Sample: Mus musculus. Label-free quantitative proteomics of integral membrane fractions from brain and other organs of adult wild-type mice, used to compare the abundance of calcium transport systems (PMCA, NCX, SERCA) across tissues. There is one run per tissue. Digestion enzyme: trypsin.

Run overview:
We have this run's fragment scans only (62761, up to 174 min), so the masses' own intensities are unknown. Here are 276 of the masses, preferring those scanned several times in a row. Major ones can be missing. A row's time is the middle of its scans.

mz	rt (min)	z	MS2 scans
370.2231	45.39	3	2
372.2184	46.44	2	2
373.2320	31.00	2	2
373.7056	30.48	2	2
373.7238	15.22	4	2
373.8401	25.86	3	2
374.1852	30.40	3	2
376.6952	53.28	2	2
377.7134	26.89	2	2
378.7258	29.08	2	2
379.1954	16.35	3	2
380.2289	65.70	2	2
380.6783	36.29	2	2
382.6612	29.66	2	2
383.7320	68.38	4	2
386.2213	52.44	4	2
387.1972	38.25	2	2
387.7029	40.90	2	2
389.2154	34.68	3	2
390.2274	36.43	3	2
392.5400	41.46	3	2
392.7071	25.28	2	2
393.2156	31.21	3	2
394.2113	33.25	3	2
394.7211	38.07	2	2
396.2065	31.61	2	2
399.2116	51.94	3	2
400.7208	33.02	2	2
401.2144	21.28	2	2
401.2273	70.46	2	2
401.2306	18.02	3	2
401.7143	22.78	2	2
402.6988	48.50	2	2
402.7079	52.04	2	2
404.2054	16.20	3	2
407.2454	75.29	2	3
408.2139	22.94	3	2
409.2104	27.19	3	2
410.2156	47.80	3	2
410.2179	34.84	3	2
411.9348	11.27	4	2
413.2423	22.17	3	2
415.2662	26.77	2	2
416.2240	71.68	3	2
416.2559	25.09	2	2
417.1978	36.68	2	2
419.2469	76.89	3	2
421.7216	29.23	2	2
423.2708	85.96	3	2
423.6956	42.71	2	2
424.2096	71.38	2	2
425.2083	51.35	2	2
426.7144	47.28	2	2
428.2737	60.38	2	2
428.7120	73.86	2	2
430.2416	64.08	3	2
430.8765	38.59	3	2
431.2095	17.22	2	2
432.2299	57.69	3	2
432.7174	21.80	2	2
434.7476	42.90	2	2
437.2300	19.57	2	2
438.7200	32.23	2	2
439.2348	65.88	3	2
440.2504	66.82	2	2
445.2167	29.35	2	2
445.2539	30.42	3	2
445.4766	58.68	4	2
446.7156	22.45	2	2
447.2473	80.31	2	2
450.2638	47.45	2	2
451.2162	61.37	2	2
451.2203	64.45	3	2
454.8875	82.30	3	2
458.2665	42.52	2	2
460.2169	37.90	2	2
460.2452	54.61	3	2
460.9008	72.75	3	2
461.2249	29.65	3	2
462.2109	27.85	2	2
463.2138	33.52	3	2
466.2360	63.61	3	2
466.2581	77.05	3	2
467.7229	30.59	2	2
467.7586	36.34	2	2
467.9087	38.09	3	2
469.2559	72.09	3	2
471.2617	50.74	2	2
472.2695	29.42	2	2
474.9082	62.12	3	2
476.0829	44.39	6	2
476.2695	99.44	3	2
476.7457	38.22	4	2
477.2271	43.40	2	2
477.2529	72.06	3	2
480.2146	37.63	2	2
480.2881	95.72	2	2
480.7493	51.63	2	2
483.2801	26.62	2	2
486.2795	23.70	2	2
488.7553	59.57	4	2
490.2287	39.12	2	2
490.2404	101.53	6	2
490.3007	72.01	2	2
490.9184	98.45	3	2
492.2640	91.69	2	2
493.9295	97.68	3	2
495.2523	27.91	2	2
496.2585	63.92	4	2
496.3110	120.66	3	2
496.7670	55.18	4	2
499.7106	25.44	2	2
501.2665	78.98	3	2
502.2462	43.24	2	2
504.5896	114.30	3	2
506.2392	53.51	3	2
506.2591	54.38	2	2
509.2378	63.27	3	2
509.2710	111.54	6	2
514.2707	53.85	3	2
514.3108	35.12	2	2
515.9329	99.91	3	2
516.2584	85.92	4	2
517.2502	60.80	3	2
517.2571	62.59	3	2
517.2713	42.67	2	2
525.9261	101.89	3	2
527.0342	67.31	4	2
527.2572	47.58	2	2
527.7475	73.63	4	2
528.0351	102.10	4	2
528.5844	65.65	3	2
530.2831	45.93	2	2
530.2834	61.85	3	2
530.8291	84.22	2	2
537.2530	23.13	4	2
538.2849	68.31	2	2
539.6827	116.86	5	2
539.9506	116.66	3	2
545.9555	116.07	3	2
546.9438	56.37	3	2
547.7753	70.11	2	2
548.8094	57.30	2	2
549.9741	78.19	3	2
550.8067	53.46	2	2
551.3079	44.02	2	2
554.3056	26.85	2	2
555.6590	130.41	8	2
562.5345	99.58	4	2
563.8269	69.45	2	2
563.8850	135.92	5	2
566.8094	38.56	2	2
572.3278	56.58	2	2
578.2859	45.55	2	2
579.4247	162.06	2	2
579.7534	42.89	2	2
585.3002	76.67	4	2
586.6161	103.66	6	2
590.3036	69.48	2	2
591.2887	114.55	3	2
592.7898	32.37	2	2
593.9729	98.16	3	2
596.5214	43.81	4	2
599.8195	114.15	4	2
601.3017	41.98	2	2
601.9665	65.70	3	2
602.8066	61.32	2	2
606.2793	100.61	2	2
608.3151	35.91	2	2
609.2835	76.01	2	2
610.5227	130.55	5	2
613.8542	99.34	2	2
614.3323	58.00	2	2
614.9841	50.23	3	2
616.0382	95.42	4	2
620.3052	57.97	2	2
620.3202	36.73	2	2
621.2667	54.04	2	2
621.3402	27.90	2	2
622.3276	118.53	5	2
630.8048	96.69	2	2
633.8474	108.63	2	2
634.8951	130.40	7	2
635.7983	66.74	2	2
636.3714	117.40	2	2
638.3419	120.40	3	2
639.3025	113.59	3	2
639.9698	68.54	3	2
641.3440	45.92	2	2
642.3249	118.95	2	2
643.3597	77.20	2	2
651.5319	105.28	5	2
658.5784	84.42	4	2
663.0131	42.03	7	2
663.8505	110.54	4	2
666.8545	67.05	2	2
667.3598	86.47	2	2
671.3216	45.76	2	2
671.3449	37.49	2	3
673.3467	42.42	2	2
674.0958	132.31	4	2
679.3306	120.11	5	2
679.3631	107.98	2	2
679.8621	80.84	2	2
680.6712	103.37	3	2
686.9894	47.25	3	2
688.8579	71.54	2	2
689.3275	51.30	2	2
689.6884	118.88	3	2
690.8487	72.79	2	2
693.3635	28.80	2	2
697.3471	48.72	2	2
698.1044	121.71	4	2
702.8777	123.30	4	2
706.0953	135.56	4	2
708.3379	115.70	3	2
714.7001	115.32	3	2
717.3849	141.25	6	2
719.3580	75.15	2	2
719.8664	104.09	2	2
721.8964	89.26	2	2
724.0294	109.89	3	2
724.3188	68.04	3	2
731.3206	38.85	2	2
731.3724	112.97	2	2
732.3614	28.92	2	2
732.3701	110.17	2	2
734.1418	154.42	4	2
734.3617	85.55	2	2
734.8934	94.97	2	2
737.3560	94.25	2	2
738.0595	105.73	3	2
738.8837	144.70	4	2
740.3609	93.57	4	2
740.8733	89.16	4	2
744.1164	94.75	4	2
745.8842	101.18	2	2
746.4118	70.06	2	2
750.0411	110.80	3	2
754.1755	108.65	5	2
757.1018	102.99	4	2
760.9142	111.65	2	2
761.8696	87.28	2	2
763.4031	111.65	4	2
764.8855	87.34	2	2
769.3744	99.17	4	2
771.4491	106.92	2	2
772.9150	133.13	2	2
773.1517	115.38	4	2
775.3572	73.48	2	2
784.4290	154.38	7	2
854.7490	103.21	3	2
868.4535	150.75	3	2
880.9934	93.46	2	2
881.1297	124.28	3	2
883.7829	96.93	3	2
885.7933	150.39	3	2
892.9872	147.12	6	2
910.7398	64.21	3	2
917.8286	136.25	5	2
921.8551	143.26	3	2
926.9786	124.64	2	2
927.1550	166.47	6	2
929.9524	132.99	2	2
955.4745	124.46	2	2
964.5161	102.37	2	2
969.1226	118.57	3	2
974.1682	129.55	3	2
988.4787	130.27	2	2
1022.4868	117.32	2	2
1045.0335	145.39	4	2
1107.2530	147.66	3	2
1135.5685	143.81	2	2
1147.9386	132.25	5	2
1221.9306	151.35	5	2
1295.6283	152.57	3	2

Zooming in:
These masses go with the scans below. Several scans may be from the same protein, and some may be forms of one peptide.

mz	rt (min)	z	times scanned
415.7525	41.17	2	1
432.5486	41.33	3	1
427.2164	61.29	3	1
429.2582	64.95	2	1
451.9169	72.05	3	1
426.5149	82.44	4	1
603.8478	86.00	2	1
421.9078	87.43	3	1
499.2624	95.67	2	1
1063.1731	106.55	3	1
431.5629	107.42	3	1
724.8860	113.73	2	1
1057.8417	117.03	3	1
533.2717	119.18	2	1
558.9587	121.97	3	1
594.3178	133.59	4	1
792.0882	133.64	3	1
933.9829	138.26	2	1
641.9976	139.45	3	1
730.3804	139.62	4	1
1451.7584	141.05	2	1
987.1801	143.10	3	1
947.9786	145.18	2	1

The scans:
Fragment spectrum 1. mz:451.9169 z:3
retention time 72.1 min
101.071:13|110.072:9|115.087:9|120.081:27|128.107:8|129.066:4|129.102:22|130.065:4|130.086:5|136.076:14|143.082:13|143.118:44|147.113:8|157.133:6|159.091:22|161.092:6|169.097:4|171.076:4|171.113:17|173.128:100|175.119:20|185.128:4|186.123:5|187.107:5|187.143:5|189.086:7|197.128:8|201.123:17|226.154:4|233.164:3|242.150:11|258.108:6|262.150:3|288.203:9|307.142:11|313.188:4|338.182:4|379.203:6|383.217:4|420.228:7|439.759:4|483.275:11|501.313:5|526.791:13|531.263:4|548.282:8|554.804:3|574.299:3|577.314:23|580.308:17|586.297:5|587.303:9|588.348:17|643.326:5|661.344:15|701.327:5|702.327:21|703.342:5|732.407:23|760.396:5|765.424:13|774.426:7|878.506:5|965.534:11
Suggested sequence: TVTSSLK[Carbamidomethyl]ELYR - 90%
Peaks accounted for:
136.076	immonium Y
173.128	a2
175.119	y1
201.123	b2
338.182	y2
379.203	b7-NH3^2
383.217	y5^2
439.759	y6^2
483.275	y7^2
526.791	y8^2
577.314	y9^2
580.308	y4
765.424	y5
774.426	b7
878.506	y6
965.534	y7

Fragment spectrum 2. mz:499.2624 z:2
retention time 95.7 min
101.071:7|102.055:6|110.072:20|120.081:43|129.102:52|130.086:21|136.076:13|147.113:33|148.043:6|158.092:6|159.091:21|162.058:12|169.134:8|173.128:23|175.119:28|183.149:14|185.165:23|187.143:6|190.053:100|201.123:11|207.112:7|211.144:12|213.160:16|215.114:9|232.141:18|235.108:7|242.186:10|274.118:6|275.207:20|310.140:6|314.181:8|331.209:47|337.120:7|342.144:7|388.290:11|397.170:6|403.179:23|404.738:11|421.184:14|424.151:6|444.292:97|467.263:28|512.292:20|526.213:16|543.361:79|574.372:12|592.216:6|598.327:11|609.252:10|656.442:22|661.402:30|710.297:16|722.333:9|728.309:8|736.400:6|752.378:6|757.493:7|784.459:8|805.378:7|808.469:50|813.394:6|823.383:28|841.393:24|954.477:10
Suggested sequence: [Acetyl]-M[Oxidation]FSWLKK - 99%
Peaks accounted for:
120.081	immonium F
129.102	y1-H2O
130.086	y1-NH3
147.113	y1
159.091	immonium W
162.058	a1
190.053	b1
275.207	y2
331.209	y5^2
337.120	b2
388.290	y3
404.738	y6^2
421.184	internal FSW
424.151	b3
467.263	prec-CH4SO^2
574.372	y4
592.216	b4-H2O
661.402	y5
808.469	y6
Apparently also in the isolation window: IPPDSETTLVLVGR (3+, m/z 499.62): y1 175.119, b2 211.144, y2 232.141, y4 444.292, y5 543.361, y6 656.442, y7 757.493, b8 841.393, b9 954.477

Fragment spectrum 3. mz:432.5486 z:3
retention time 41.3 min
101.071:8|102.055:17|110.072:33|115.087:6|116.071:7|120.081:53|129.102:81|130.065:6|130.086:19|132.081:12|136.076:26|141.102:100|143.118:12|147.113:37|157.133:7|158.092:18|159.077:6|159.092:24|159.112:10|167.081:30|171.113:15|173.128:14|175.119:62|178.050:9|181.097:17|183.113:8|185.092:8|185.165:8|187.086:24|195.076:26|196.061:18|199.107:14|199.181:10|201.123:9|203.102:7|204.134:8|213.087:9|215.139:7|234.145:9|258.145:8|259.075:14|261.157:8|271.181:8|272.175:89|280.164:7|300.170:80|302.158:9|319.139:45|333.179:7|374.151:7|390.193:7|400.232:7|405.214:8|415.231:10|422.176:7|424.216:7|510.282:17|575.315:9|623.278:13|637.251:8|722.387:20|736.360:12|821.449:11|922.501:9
Suggested sequence: EM[Oxidation]PTVFGKENK - 99%
Peaks accounted for:
102.055	a1
120.081	immonium F
129.102	y1-H2O
130.086	y1-NH3
147.113	y1
187.086	y3-NH3^2
213.087	b2-CH4SO
259.075	b2-H2O
261.157	y2
390.193	y3
405.214	internal TVFG
510.282	y9^2
575.315	y5
722.387	y6
821.449	y7
922.501	y8

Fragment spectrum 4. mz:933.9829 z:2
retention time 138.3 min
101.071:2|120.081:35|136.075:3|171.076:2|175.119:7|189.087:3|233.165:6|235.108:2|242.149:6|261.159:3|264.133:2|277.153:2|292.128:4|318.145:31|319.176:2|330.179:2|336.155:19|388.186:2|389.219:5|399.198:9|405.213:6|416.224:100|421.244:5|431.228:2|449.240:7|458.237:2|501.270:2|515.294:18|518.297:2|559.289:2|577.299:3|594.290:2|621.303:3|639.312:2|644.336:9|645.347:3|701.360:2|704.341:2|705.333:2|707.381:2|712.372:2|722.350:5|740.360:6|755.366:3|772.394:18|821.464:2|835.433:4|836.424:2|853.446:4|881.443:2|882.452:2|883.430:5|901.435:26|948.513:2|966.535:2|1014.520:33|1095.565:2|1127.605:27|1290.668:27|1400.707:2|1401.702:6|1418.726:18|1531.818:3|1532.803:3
Suggested sequence: TSFIQYLLEQEVPGSR - 99%
Peaks accounted for:
101.071	immonium Q
120.081	immonium F
136.075	immonium Y
171.076	b2-H2O
175.119	y1
189.087	b2
233.165	internal FI-CO
235.108	internal SF
242.149	internal IQ
261.159	internal FI
264.133	internal QY-CO
277.153	internal YL
292.128	internal QY
318.145	b3-H2O
319.176	y3
336.155	b3
389.219	internal FIQ
399.198	y4-NH3
405.213	internal IQY
416.224	y4
421.244	a4
431.228	b4-H2O
449.240	b4
515.294	y5
518.297	internal IQYL
559.289	b5-H2O
577.299	b5
644.336	y6
701.360	y12-NH3^2
722.350	b6-H2O
740.360	b6
755.366	y7-NH3
772.394	y7
835.433	b7-H2O
836.424	b7-NH3
853.446	b7
883.430	y8-H2O
901.435	y8
948.513	b8-H2O
966.535	b8
1014.520	y9
1095.565	b9
1127.605	y10
1290.668	y11
1400.707	y12-H2O
1401.702	y12-NH3
1418.726	y12
1531.818	y13

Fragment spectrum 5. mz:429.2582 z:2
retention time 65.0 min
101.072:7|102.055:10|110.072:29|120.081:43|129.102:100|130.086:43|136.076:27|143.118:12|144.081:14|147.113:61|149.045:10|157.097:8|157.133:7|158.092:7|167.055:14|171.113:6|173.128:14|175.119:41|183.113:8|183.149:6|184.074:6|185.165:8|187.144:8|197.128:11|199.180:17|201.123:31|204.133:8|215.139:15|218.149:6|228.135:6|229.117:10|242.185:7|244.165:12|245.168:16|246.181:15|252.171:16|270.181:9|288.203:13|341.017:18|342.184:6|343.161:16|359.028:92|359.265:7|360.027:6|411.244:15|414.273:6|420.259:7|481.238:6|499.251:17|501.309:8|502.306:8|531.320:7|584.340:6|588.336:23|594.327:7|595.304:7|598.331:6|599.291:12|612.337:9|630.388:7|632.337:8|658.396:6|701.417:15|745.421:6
Suggested sequence: [Formyl]-KLNDLVK - 90%
Peaks accounted for:
129.102	a1
130.086	y1-NH3
147.113	y1
157.097	b1
242.185	a2
246.181	y2
252.171	b2-H2O
270.181	b2
343.161	internal LND
359.265	y3
481.238	b4-H2O
499.251	b4
584.340	a5
588.336	y5
594.327	b5-H2O
595.304	b5-NH3
612.337	b5
701.417	y6

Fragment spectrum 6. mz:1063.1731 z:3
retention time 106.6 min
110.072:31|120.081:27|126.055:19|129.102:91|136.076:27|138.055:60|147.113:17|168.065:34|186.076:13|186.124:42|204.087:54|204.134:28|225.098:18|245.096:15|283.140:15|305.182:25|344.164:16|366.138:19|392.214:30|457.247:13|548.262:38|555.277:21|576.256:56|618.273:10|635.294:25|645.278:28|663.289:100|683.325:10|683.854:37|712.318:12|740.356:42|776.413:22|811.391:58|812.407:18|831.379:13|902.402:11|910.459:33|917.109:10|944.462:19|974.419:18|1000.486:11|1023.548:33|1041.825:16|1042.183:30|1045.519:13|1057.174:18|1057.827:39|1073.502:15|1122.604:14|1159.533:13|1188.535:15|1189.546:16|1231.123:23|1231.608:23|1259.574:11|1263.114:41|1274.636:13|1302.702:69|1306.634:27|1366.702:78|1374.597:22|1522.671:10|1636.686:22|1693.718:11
Suggested sequence: FGSFHSPALEDADFDGKPM[Oxidation]VLVAGQYSTGK - 99%
Peaks accounted for:
110.072	immonium H
120.081	immonium F
129.102	y1-H2O
136.076	immonium Y
147.113	y1
186.124	y2-H2O
204.134	y2
225.098	internal HS
245.096	internal PM[Oxidation]
305.182	y3
344.164	internal PM[Oxidation]V
392.214	y4
457.247	internal PM[Oxidation]VL
548.262	a5
555.277	y5
576.256	b5
635.294	a6
645.278	b6-H2O
663.289	b6
683.854	y13^2
740.356	y7
776.413	y15^2
811.391	y8
831.379	b8
902.402	b17-H2O^2
910.459	y9
944.462	b9
1000.486	y19^2
1023.548	y10
1057.174	prec-H2O^3
1073.502	b10
1122.604	y11
1188.535	b11
1189.546	b11 isotope
1259.574	b12
1263.114	y24^2
1274.636	y25-CH4SO^2
1302.702	y13-CH4SO
1306.634	y25^2
1366.702	y13
1374.597	b13
1636.686	b15
1693.718	b16

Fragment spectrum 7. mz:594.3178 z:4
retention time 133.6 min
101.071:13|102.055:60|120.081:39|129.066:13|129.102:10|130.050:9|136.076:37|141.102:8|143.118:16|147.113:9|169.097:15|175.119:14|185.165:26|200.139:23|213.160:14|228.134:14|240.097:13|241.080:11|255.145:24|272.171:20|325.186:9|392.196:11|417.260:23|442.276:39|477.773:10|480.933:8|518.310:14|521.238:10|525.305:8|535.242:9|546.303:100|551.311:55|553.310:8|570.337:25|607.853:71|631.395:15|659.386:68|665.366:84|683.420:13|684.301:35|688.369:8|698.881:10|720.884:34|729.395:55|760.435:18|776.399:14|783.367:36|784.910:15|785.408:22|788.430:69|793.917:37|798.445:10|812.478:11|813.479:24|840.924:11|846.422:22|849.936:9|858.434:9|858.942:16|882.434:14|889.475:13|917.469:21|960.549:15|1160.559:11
Suggested sequence: RLFELEEQDLFRDIQGLPR - 99%
Peaks accounted for:
101.071	immonium Q
102.055	immonium E
120.081	immonium F
175.119	y1
255.145	y2-NH3
272.171	y2
417.260	b3
442.276	y4
477.773	y8^2
518.310	a4
546.303	b4
551.311	y9^2
553.310	y5-NH3
570.337	y5
607.853	y10^2
631.395	a5
659.386	b5
665.366	y11^2
683.420	y6
720.884	y12-NH3^2
729.395	y12^2
760.435	a6
784.910	y13-H2O^2
785.408	y13-NH3^2
788.430	b6
793.917	y13^2
798.445	y7
846.422	b13^2
858.434	y14^2
858.942	y14^2 isotope
889.475	a7
917.469	b7
1160.559	b9
Apparently also in the isolation window: VLPAVGISYVVYENMK (3+, m/z 594.65): y1 147.113, b2 213.160, y3 392.196, y4 521.238, y5 684.301, y6 783.367, y7 882.434

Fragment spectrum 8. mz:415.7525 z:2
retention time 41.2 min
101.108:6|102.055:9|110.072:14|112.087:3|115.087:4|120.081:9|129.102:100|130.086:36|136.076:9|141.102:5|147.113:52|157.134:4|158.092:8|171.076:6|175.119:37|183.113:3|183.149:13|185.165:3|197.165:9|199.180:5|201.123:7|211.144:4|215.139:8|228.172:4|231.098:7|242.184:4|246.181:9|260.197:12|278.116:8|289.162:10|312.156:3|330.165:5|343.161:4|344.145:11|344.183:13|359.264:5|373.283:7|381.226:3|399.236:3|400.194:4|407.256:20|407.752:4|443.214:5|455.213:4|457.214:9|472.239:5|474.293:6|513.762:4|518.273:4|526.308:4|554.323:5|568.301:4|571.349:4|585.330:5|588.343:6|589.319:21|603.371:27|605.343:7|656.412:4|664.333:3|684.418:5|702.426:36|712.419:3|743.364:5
Against scan 5, this peptide measures about 27.01 Da lighter. The peaks in common include that scan's y1, y2 and y3. Shifted by that mass: scan 5's b4 to 472.239, b5 to 585.330.
Suggested sequence: KLN[Deamidated]DLVK - 98%
Peaks accounted for:
101.108	a1
129.102	y1-H2O
130.086	y1-NH3
147.113	y1
228.172	y2-H2O
242.184	b2
246.181	y2
344.145	internal LN[Deamidated]D
359.264	y3
443.214	internal N[Deamidated]DLV
455.213	b4-NH3
472.239	b4
474.293	y4
568.301	b5-NH3
585.330	b5
589.319	y5

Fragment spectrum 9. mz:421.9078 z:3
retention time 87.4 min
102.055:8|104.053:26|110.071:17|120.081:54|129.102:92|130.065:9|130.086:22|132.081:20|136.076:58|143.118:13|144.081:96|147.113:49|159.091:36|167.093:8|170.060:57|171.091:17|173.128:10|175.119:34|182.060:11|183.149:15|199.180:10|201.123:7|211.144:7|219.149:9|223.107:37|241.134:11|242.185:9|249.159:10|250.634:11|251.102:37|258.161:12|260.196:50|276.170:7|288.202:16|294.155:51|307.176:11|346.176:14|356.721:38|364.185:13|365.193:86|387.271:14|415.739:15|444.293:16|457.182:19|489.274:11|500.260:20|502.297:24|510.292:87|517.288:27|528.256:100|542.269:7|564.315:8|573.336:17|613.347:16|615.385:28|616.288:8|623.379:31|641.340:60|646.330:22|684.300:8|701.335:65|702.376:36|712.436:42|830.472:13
Suggested sequence: VH[Carbamidomethyl]AYIISYLK - 45%; else [Carbamidomethyl]-VHAYIISYLK - 25%; else another sequence or form - 30%
Peaks accounted for under the best match:
110.071	immonium H
129.102	y1-H2O
130.086	y1-NH3
136.076	immonium Y
147.113	y1
242.185	y2-H2O
260.196	y2
294.155	b2
346.176	internal ISY-H2O
364.185	internal ISY
365.193	b3
500.260	a4
510.292	y4
528.256	b4
542.269	internal H[Carbamidomethyl]AYI
613.347	a5
623.379	y5
641.340	b5

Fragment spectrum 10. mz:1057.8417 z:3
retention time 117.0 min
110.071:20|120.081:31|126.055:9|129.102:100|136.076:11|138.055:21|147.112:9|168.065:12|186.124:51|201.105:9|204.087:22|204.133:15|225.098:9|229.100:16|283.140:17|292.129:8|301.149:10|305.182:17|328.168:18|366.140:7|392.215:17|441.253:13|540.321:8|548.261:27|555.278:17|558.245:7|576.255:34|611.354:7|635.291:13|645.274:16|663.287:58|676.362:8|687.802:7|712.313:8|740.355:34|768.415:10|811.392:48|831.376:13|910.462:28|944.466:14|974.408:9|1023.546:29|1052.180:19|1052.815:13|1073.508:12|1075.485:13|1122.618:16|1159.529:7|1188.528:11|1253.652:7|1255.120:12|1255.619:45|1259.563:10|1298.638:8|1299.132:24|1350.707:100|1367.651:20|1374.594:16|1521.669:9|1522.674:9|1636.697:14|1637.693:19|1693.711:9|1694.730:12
Compared with scan 6, this peptide measures about 15.99 Da lighter. Shared peaks include that scan's y3, y4, y5, y7, y8, y9, y10 and y11. Shifted by that mass, divided by the ion's charge: scan 6's y13 to 1350.707, y15^2 to 768.415, y24^2 to 1255.120, y25^2 to 1298.638.
Suggested sequence: FGSFHSPALEDADFDGKPMVLVAGQYSTGK - 99%
Peaks accounted for:
110.071	immonium H
120.081	immonium F
129.102	y1-H2O
136.076	immonium Y
147.112	y1
186.124	y2-H2O
201.105	internal PM-CO
204.133	y2
225.098	internal HS
229.100	internal PM
292.129	b3
301.149	internal DGK
305.182	y3
328.168	internal PMV
392.215	y4
441.253	internal PMVL
540.321	internal PMVLV
548.261	a5
555.278	y5
558.245	b5-H2O
576.255	b5
611.354	internal PMVLVA
635.291	a6
645.274	b6-H2O
663.287	b6
687.802	b13^2
740.355	y7
768.415	y15^2
811.392	y8
831.376	b8
910.462	y9
944.466	b9
1023.546	y10
1073.508	b10
1122.618	y11
1188.528	b11
1253.652	y12
1255.120	y24^2
1259.563	b12
1298.638	y25^2
1350.707	y13
1374.594	b13
1521.669	b14
1522.674	b14 isotope
1636.697	b15
1637.693	b15 isotope
1693.711	b16

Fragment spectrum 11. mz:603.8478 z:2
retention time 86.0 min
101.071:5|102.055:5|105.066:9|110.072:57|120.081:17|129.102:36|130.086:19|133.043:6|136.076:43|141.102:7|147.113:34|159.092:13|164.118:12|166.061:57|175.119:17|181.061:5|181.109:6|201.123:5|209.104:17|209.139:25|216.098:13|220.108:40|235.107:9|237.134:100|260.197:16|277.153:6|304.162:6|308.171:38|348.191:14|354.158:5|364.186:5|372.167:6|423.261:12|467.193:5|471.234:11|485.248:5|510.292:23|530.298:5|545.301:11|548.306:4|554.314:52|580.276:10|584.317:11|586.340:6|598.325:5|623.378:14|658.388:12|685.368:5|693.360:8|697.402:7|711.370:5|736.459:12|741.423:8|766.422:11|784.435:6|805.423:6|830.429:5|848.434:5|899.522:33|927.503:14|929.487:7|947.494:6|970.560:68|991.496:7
Suggested sequence: VHAYIISYLK - 99%
Peaks accounted for:
110.072	immonium H
129.102	y1-H2O
130.086	y1-NH3
136.076	immonium Y
147.113	y1
181.109	internal HA-CO
201.123	internal IS
209.104	internal HA
209.139	a2
235.107	internal AY
237.134	b2
260.197	y2
277.153	internal YI
308.171	b3
348.191	internal AYI
364.186	internal ISY
372.167	internal HAY
423.261	y3
471.234	b4
485.248	internal HAYI
510.292	y4
554.314	y9^2
584.317	b5
623.378	y5
697.402	b6
736.459	y6
766.422	b7-H2O
784.435	b7
899.522	y7
929.487	b8-H2O
947.494	b8
970.560	y8

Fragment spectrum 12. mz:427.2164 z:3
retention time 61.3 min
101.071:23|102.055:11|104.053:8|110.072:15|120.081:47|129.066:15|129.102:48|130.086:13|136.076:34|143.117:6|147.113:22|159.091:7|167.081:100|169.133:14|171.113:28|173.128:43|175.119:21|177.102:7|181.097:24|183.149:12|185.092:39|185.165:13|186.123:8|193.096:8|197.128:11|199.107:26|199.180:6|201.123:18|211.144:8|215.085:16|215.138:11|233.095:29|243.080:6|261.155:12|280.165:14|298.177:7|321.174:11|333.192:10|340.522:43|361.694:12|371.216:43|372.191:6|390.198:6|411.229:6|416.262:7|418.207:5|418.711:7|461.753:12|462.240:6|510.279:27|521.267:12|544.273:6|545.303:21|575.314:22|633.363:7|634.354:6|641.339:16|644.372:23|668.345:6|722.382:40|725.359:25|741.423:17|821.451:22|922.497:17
Against scan 3, the neutral mass is about 16.00 Da lighter. Recurring here: scan 3's y1, y2, y3, y5, y6, y7, y8 and y9^2.
Suggested sequence: EMPTVFGKENK - 99%
Peaks accounted for:
102.055	a1
104.053	immonium M
120.081	immonium F
129.102	y1-H2O
130.086	y1-NH3
147.113	y1
233.095	a2
243.080	b2-H2O
261.155	y2
280.165	internal PTV-H2O
298.177	internal PTV
333.192	internal FGK
340.522	y9^3
361.694	y6^2
372.191	y3-H2O
390.198	y3
411.229	y7^2
461.753	y8^2
510.279	y9^2
575.314	y5
722.382	y6
821.451	y7
922.497	y8

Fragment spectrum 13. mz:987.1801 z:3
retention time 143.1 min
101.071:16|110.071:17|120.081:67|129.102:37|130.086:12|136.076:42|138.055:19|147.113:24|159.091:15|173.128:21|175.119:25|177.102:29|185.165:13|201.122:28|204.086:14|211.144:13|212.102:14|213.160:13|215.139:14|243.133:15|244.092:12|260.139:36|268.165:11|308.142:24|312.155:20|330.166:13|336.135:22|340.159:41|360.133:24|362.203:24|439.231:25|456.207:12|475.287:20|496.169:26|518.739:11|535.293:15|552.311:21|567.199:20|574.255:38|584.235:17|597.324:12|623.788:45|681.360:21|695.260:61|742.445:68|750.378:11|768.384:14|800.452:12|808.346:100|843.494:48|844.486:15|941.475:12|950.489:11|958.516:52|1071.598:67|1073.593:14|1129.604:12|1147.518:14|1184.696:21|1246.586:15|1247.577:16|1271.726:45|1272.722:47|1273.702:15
Suggested sequence: [Carbamidomethyl]-FMC[Carbamidomethyl]AQLPNQVLESISIIDTPGILSGAK - 55%; else FM[Carbamidomethyl]C[Carbamidomethyl]AQLPNQVLESISIIDTPGILSGAK - 15%; else another sequence or form - 30%
Peaks accounted for under the best match:
101.071	immonium Q
120.081	immonium F
129.102	y1-H2O
130.086	y1-NH3
147.113	y1
177.102	a1
185.165	internal VL-CO
201.122	y2-NH3
211.144	internal LP
212.102	internal PN
213.160	internal VL
215.139	internal LE-CO
243.133	internal LE
268.165	internal PGI
308.142	a2
312.155	internal LES-H2O
330.166	internal LES
336.135	b2
340.159	internal PNQ
360.133	internal C[Carbamidomethyl]AQ
362.203	y4
439.231	internal PNQV
475.287	y5
496.169	b3
552.311	internal PNQVL
567.199	b4
681.360	internal PNQVLE
695.260	b5
742.445	y8
808.346	b6
843.494	y9
958.516	y10
1071.598	y11
1147.518	b9
1184.696	y12
1246.586	b10
1271.726	y13
1272.722	y13 isotope

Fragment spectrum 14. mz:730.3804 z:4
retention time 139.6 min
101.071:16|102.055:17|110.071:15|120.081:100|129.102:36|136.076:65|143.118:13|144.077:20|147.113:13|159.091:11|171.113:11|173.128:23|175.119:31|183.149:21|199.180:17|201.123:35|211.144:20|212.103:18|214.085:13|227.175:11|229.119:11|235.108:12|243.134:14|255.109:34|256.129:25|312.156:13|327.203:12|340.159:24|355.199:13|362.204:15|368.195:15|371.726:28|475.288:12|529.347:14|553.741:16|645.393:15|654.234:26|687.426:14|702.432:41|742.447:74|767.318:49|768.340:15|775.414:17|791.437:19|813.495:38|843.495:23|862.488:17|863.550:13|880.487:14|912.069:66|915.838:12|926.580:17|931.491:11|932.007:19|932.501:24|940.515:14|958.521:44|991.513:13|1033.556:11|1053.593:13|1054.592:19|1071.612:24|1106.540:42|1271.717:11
Suggested sequence: FM[Oxidation]C[Carbamidomethyl]AQLPNQVLESISIIDTPGILSGAK - 90%
Peaks accounted for:
101.071	immonium Q
102.055	immonium E
120.081	immonium F
129.102	y1-H2O
147.113	y1
201.123	y2-NH3
256.129	internal TPG
340.159	internal PNQ
362.204	y4
371.726	y8^2
475.288	y5
645.393	y7
654.234	b5
742.447	y8
767.318	b6
843.495	y9
940.515	y10-H2O
958.521	y10
1053.593	y11-H2O
1054.592	y11-NH3
1071.612	y11
1271.717	y13

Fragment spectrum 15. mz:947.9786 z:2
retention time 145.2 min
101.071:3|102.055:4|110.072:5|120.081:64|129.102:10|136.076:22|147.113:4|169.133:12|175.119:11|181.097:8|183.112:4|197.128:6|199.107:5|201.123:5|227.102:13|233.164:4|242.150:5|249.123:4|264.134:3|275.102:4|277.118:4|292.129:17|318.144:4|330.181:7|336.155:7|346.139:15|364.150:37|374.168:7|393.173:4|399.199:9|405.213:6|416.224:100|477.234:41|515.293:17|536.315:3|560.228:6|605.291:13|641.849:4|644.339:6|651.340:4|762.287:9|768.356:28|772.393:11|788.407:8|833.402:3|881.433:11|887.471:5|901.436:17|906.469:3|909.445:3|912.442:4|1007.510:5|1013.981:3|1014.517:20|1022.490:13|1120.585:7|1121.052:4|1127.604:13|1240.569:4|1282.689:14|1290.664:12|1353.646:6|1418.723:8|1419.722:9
Against scan 4, the neutral mass is about 27.99 Da heavier. Recurring here: scan 4's y5, y6, y7, y8, y9, y10, y11 and y12. Moved by the same mass: that scan's b3 to 364.150, b4 to 477.234, b5 to 605.291, b6 to 768.356, b7 to 881.433.
Suggested sequence: [Formyl]-TSFIQYLLEQEVPGSR - 90%
Peaks accounted for:
101.071	immonium Q
102.055	a1
120.081	immonium F
136.076	immonium Y
169.133	internal VP-CO
175.119	y1
197.128	internal VP
242.150	internal IQ
264.134	internal QY-CO
292.129	internal QY
336.155	a3
346.139	b3-H2O
364.150	b3
399.199	y4-NH3
405.213	internal IQY
416.224	y4
477.234	b4
515.293	y5
605.291	b5
644.339	y6
768.356	b6
772.393	y7
881.433	b7
901.436	y8
1014.517	y9
1127.604	y10
1290.664	y11
1418.723	y12
1419.722	y12 isotope

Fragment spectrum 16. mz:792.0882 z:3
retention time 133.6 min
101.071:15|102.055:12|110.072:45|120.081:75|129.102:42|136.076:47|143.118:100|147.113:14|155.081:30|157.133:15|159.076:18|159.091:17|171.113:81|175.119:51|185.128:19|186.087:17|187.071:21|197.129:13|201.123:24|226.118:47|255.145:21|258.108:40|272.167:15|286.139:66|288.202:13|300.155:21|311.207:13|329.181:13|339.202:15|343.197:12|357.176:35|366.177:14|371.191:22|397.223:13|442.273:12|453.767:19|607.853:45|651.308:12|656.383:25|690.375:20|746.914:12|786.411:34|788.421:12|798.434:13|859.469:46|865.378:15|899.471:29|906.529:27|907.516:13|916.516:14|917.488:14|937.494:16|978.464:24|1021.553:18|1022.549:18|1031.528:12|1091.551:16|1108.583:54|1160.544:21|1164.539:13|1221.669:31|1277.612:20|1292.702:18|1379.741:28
Same neutral mass as scan 7, at another charge and at about the same time. Recurring here: scan 7's b6, b7, b9, y1, y2, y4, y7 and y10^2.
Suggested sequence: RLFELEEQDLFRDIQGLPR - 90%
Peaks accounted for:
101.071	immonium Q
102.055	immonium E
120.081	immonium F
175.119	y1
255.145	y2-NH3
272.167	y2
357.176	internal QDL
442.273	y4
607.853	y10^2
786.411	prec-NH3^3
788.421	b6
798.434	y7
899.471	b7-H2O
917.488	b7
937.494	y8-NH3
1091.551	b18-H2O^2
1160.544	b9

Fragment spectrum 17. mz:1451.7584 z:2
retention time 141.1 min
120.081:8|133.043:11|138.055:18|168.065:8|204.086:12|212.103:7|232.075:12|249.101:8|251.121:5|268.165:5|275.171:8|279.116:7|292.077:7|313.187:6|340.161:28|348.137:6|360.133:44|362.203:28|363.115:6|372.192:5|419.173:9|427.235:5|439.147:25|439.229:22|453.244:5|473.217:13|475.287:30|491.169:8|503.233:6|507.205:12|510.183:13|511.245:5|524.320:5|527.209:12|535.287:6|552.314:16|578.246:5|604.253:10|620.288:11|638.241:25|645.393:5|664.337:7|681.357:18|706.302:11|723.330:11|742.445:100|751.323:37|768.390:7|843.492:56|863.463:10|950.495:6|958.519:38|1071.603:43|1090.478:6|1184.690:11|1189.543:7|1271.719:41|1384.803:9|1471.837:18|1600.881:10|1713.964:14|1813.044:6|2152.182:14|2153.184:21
Relative to scan 14, the neutral mass is about 15.99 Da lighter. The peaks in common include scan 14's y4, y5, y7, y8, y9, y10, y11 and y13. Shifted by that mass: that scan's b5 to 638.241, b6 to 751.323.
Suggested sequence: FMC[Carbamidomethyl]AQLPNQVLESISIIDTPGILSGAK - 99%
Peaks accounted for:
120.081	immonium F
133.043	immonium C(cam)
212.103	internal PN
232.075	internal C[Carbamidomethyl]A
251.121	a2
268.165	internal PGI
275.171	y3
279.116	b2
292.077	internal MC[Carbamidomethyl]
313.187	internal AQL
340.161	internal PNQ
360.133	internal C[Carbamidomethyl]AQ
362.203	y4
363.115	internal MC[Carbamidomethyl]A
439.147	b3
439.229	internal PNQV
453.244	internal QLPN
473.217	internal C[Carbamidomethyl]AQL
475.287	y5
510.183	b4
552.314	internal PNQVL
638.241	b5
645.393	y7
681.357	internal PNQVLE
723.330	a6
742.445	y8
751.323	b6
843.492	y9
958.519	y10
1071.603	y11
1090.478	b9
1184.690	y12
1189.543	b10
1271.719	y13
1384.803	y14
1471.837	y15
1600.881	y16
1713.964	y17
1813.044	y18
2152.182	y21
2153.184	y21 isotope

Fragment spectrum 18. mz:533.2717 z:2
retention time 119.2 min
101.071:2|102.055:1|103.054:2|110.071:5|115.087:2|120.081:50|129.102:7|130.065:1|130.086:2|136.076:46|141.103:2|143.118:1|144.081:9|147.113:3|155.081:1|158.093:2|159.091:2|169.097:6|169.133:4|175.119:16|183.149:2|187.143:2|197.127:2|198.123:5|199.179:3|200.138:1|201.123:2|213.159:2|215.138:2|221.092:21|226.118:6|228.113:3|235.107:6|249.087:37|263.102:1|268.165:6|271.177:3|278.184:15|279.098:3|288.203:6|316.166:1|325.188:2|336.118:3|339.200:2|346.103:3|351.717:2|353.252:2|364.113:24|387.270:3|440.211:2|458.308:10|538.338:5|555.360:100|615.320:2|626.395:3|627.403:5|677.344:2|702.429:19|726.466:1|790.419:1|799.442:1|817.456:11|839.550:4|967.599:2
Suggested sequence: [Formyl]-GYDFPAVLR - 80%; else another sequence or form - 20%
Peaks accounted for:
120.081	immonium F
136.076	immonium Y
141.103	internal PA-CO
158.093	y1-NH3
169.097	internal PA
175.119	y1
213.159	internal VL
221.092	a2
235.107	internal DF-CO
249.087	b2
263.102	internal DF
268.165	internal PAV
271.177	y2-NH3
278.184	y5^2
279.098	internal YD
288.203	y2
316.166	internal FPA
336.118	a3
346.103	b3-H2O
351.717	y6^2
364.113	b3
387.270	y3
458.308	y4
538.338	y5-NH3
555.360	y5
702.429	y6
799.442	y7-H2O
817.456	y7

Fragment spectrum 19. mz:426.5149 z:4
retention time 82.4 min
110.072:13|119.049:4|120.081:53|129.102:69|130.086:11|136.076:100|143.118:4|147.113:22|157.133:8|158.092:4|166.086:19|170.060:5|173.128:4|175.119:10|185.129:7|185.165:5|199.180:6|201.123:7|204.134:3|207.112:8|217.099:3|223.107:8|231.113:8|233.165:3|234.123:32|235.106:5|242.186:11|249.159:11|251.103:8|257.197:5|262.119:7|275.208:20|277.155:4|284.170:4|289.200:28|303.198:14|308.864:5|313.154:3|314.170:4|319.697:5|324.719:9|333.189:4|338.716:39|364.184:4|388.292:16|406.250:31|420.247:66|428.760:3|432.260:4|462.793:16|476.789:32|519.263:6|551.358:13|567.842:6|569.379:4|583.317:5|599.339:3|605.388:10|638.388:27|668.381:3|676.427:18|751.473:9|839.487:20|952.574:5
Suggested sequence: LVRVHAYIISYLKK - 99%
Peaks accounted for:
110.072	immonium H
129.102	y1-H2O
130.086	y1-NH3
136.076	immonium Y
147.113	y1
173.128	internal IS-CO
185.165	a2
201.123	internal IS
207.112	internal AY-CO
223.107	internal SY-CO
235.106	internal AY
242.186	internal LK
249.159	internal YI-CO
251.103	internal SY
257.197	y2-H2O
275.208	y2
277.155	internal YI
303.198	b5^2
319.697	y5^2
338.716	b6^2
388.292	y3
420.247	b7^2
476.789	b8^2
551.358	y4
567.842	b10-H2O^2
605.388	b5
638.388	y5
676.427	b6
751.473	y6
839.487	b7
952.574	b8

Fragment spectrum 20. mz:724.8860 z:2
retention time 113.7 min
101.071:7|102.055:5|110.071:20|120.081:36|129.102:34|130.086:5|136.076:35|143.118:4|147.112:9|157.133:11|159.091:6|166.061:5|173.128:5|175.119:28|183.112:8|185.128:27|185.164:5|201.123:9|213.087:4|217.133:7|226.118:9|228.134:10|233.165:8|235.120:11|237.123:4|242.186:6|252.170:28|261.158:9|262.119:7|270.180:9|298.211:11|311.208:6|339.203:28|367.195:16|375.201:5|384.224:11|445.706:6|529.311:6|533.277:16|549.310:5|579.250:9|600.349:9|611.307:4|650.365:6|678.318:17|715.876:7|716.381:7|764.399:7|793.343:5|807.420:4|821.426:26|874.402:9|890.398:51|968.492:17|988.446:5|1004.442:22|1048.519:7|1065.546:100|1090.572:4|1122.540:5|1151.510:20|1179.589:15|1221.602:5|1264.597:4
Suggested sequence: [Formyl]-KLNPFGNTFLNR - 25%; else K[Formyl]LNPFGNTFLNR - 10%; else another sequence or form - 65%
Peaks accounted for under the best match:
120.081	immonium F
129.102	a1
175.119	y1
228.134	internal LN
233.165	internal FL-CO
242.186	a2
252.170	b2-H2O
261.158	internal FL
270.180	b2
367.195	b3-NH3
375.201	internal FLN
384.224	b3
533.277	y9^2
549.310	y4
650.365	y5
715.876	prec-H2O^2
716.381	prec-H2O^2 isotope
764.399	y6
821.426	y7
968.492	y8
1048.519	y9-NH3
1065.546	y9
1179.589	y10

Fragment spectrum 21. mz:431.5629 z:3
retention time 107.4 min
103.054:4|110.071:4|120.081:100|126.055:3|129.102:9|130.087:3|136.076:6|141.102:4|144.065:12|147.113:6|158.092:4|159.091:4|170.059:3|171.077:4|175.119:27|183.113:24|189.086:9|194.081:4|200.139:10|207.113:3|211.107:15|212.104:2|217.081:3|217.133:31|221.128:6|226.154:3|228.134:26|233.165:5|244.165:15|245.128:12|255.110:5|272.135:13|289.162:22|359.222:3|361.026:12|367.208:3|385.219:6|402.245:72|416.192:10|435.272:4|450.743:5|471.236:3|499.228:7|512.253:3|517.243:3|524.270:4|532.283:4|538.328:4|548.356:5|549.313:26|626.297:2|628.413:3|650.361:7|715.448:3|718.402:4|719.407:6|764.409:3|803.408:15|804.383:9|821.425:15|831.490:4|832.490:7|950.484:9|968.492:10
Suggested sequence: LNPFGNTFLNR - 99%
Peaks accounted for:
120.081	immonium F
158.092	y1-NH3
175.119	y1
200.139	a2
211.107	b2-NH3
212.104	internal NP
217.133	internal PF-CO
228.134	b2
245.128	internal PF
272.135	y2-NH3
289.162	y2
385.219	y3-NH3
402.245	y3
416.192	internal NPFG
512.253	b5-NH3
517.243	internal PFGNT
524.270	y9-H2O^2
532.283	y4-NH3
549.313	y4
626.297	b6-NH3
650.361	y5
764.409	y6
803.408	y7-H2O
821.425	y7
950.484	y8-H2O
968.492	y8

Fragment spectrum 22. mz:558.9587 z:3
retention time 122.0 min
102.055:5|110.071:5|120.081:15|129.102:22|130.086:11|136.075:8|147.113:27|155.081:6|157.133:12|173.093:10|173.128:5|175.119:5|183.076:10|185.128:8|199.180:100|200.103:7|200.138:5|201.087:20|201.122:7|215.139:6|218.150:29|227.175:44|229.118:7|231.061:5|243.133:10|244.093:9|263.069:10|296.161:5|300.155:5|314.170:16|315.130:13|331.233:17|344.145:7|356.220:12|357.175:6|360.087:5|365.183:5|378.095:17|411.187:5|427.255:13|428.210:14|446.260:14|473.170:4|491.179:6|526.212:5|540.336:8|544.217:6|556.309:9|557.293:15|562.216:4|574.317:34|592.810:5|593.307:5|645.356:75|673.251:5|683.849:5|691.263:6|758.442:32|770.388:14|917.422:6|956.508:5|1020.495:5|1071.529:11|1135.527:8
Suggested sequence: LLEALDDM[Oxidation]LAQDIAK - 99%
Peaks accounted for:
102.055	immonium E
129.102	y1-H2O
130.086	y1-NH3
147.113	y1
157.133	internal AL-CO
173.093	internal EA-CO
183.076	internal EA-H2O
185.128	internal AL
199.180	a2
200.103	internal AQ
200.138	y2-H2O
201.087	internal EA
201.122	y2-NH3
215.139	internal LE-CO
218.150	y2
227.175	b2
229.118	internal LD
231.061	internal DD
243.133	internal LE
244.093	internal QD
263.069	internal DM[Oxidation]
296.161	internal LEA-H2O
300.155	internal ALD
314.170	internal LEA
315.130	internal AQD
331.233	y3
344.145	internal LDD
356.220	b3
357.175	internal QDI
378.095	internal DDM[Oxidation]
427.255	b4
428.210	internal LAQD
446.260	y4
491.179	internal LDDM[Oxidation]
540.336	b5
556.309	y5-H2O
557.293	y5-NH3
574.317	y5
645.356	y6
758.442	y7
770.388	b7
917.422	b8
956.508	y9-CH4SO
1020.495	y9
1071.529	y10-CH4SO
1135.527	y10

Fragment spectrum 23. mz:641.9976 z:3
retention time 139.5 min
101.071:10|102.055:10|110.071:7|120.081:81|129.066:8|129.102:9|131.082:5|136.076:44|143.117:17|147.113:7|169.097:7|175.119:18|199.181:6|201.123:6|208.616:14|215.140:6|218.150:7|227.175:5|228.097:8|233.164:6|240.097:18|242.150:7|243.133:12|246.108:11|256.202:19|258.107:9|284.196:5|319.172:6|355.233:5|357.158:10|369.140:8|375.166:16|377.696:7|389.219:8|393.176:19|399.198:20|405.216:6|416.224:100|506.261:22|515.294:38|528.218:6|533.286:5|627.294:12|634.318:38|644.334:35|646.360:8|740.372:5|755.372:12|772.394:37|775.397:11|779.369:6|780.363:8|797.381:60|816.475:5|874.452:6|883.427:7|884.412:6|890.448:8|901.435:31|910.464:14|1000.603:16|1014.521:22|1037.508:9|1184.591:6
Against scan 4, this peptide measures about 57.02 Da heavier. The peaks in common include scan 4's y1, y3, y4, y5, y6, y7, y8 and y9. Shifted by that mass: that scan's b2 to 246.108, b3 to 393.176, b4 to 506.261, b5 to 634.318, b6 to 797.381.
Suggested sequence: [Carbamidomethyl]-TSFIQYLLEQEVPGSR - 70%; else another sequence or form - 30%
Peaks accounted for:
101.071	immonium Q
102.055	immonium E
120.081	immonium F
131.082	a1
136.076	immonium Y
175.119	y1
199.181	internal LL-CO
208.616	y4^2
215.140	internal LE-CO
227.175	internal LL
228.097	b2-H2O
240.097	internal EQ-H2O
242.150	internal IQ
243.133	internal LE
246.108	b2
258.107	internal EQ
319.172	y3
375.166	b3-H2O
377.696	y7-H2O^2
389.219	internal FIQ
393.176	b3
399.198	y4-NH3
405.216	internal IQY
416.224	y4
506.261	b4
515.294	y5
634.318	b5
644.334	y6
755.372	y7-NH3
772.394	y7
779.369	b6-H2O
797.381	b6
874.452	y15-H2O^2
883.427	y8-H2O
884.412	y8-NH3
901.435	y8
910.464	b7
1014.521	y9

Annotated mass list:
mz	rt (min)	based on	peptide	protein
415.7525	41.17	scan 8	KLN[Deamidated]DLVK	Ehd2
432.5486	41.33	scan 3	EM[Oxidation]PTVFGKENK	Ehd2
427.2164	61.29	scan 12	EMPTVFGKENK	Ehd2
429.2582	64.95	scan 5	[Formyl]-KLNDLVK	Ehd2
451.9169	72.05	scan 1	TVTSSLK[Carbamidomethyl]ELYR	Ehd2
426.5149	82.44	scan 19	LVRVHAYIISYLKK	Ehd2
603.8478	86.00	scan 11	VHAYIISYLK	Ehd2 (or a close relative)
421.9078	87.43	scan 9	VH[Carbamidomethyl]AYIISYLK (only a guess)	Ehd2 (or a close relative), if the peptide is right
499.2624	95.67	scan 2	[Acetyl]-M[Oxidation]FSWLKK	Ehd2
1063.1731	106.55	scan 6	FGSFHSPALEDADFDGKPM[Oxidation]VLVAGQYSTGK	Ehd2
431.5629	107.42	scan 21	LNPFGNTFLNR	Ehd2
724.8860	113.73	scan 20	[Formyl]-KLNPFGNTFLNR (only a guess)	Ehd2, if the peptide is right
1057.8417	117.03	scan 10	FGSFHSPALEDADFDGKPMVLVAGQYSTGK	Ehd2
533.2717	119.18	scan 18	[Formyl]-GYDFPAVLR (uncertain)	Ehd2, if the peptide is right
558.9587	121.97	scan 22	LLEALDDM[Oxidation]LAQDIAK	Ehd2
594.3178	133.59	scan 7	RLFELEEQDLFRDIQGLPR	Ehd2
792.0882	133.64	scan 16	RLFELEEQDLFRDIQGLPR	Ehd2
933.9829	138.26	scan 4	TSFIQYLLEQEVPGSR	Ehd2
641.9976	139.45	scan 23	[Carbamidomethyl]-TSFIQYLLEQEVPGSR (uncertain)	Ehd2, if the peptide is right
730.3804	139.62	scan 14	FM[Oxidation]C[Carbamidomethyl]AQLPNQVLESISIIDTPGILSGAK	Ehd2
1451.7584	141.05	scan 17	FMC[Carbamidomethyl]AQLPNQVLESISIIDTPGILSGAK	Ehd2
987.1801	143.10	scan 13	[Carbamidomethyl]-FMC[Carbamidomethyl]AQLPNQVLESISIIDTPGILSGAK (uncertain)	Ehd2, if the peptide is right
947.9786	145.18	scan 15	[Formyl]-TSFIQYLLEQEVPGSR	Ehd2

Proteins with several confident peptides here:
- Scans 1, 2, 3, 4, 5, 6, 7, 8, 10, 11, 12, 14, 15, 16, 17, 19, 21 and 22: 12 peptides of EH domain-containing protein 2 (Ehd2, Q8BH64). These scans cover residues 1-7, 20-30, 42-87, 125-162, 269-287, 293-299, 303-327 and 378-392 of its 543 residues. 1 of the peptides could also come from a close relative. Scans 9, 13, 18, 20 and 23 may belong here too.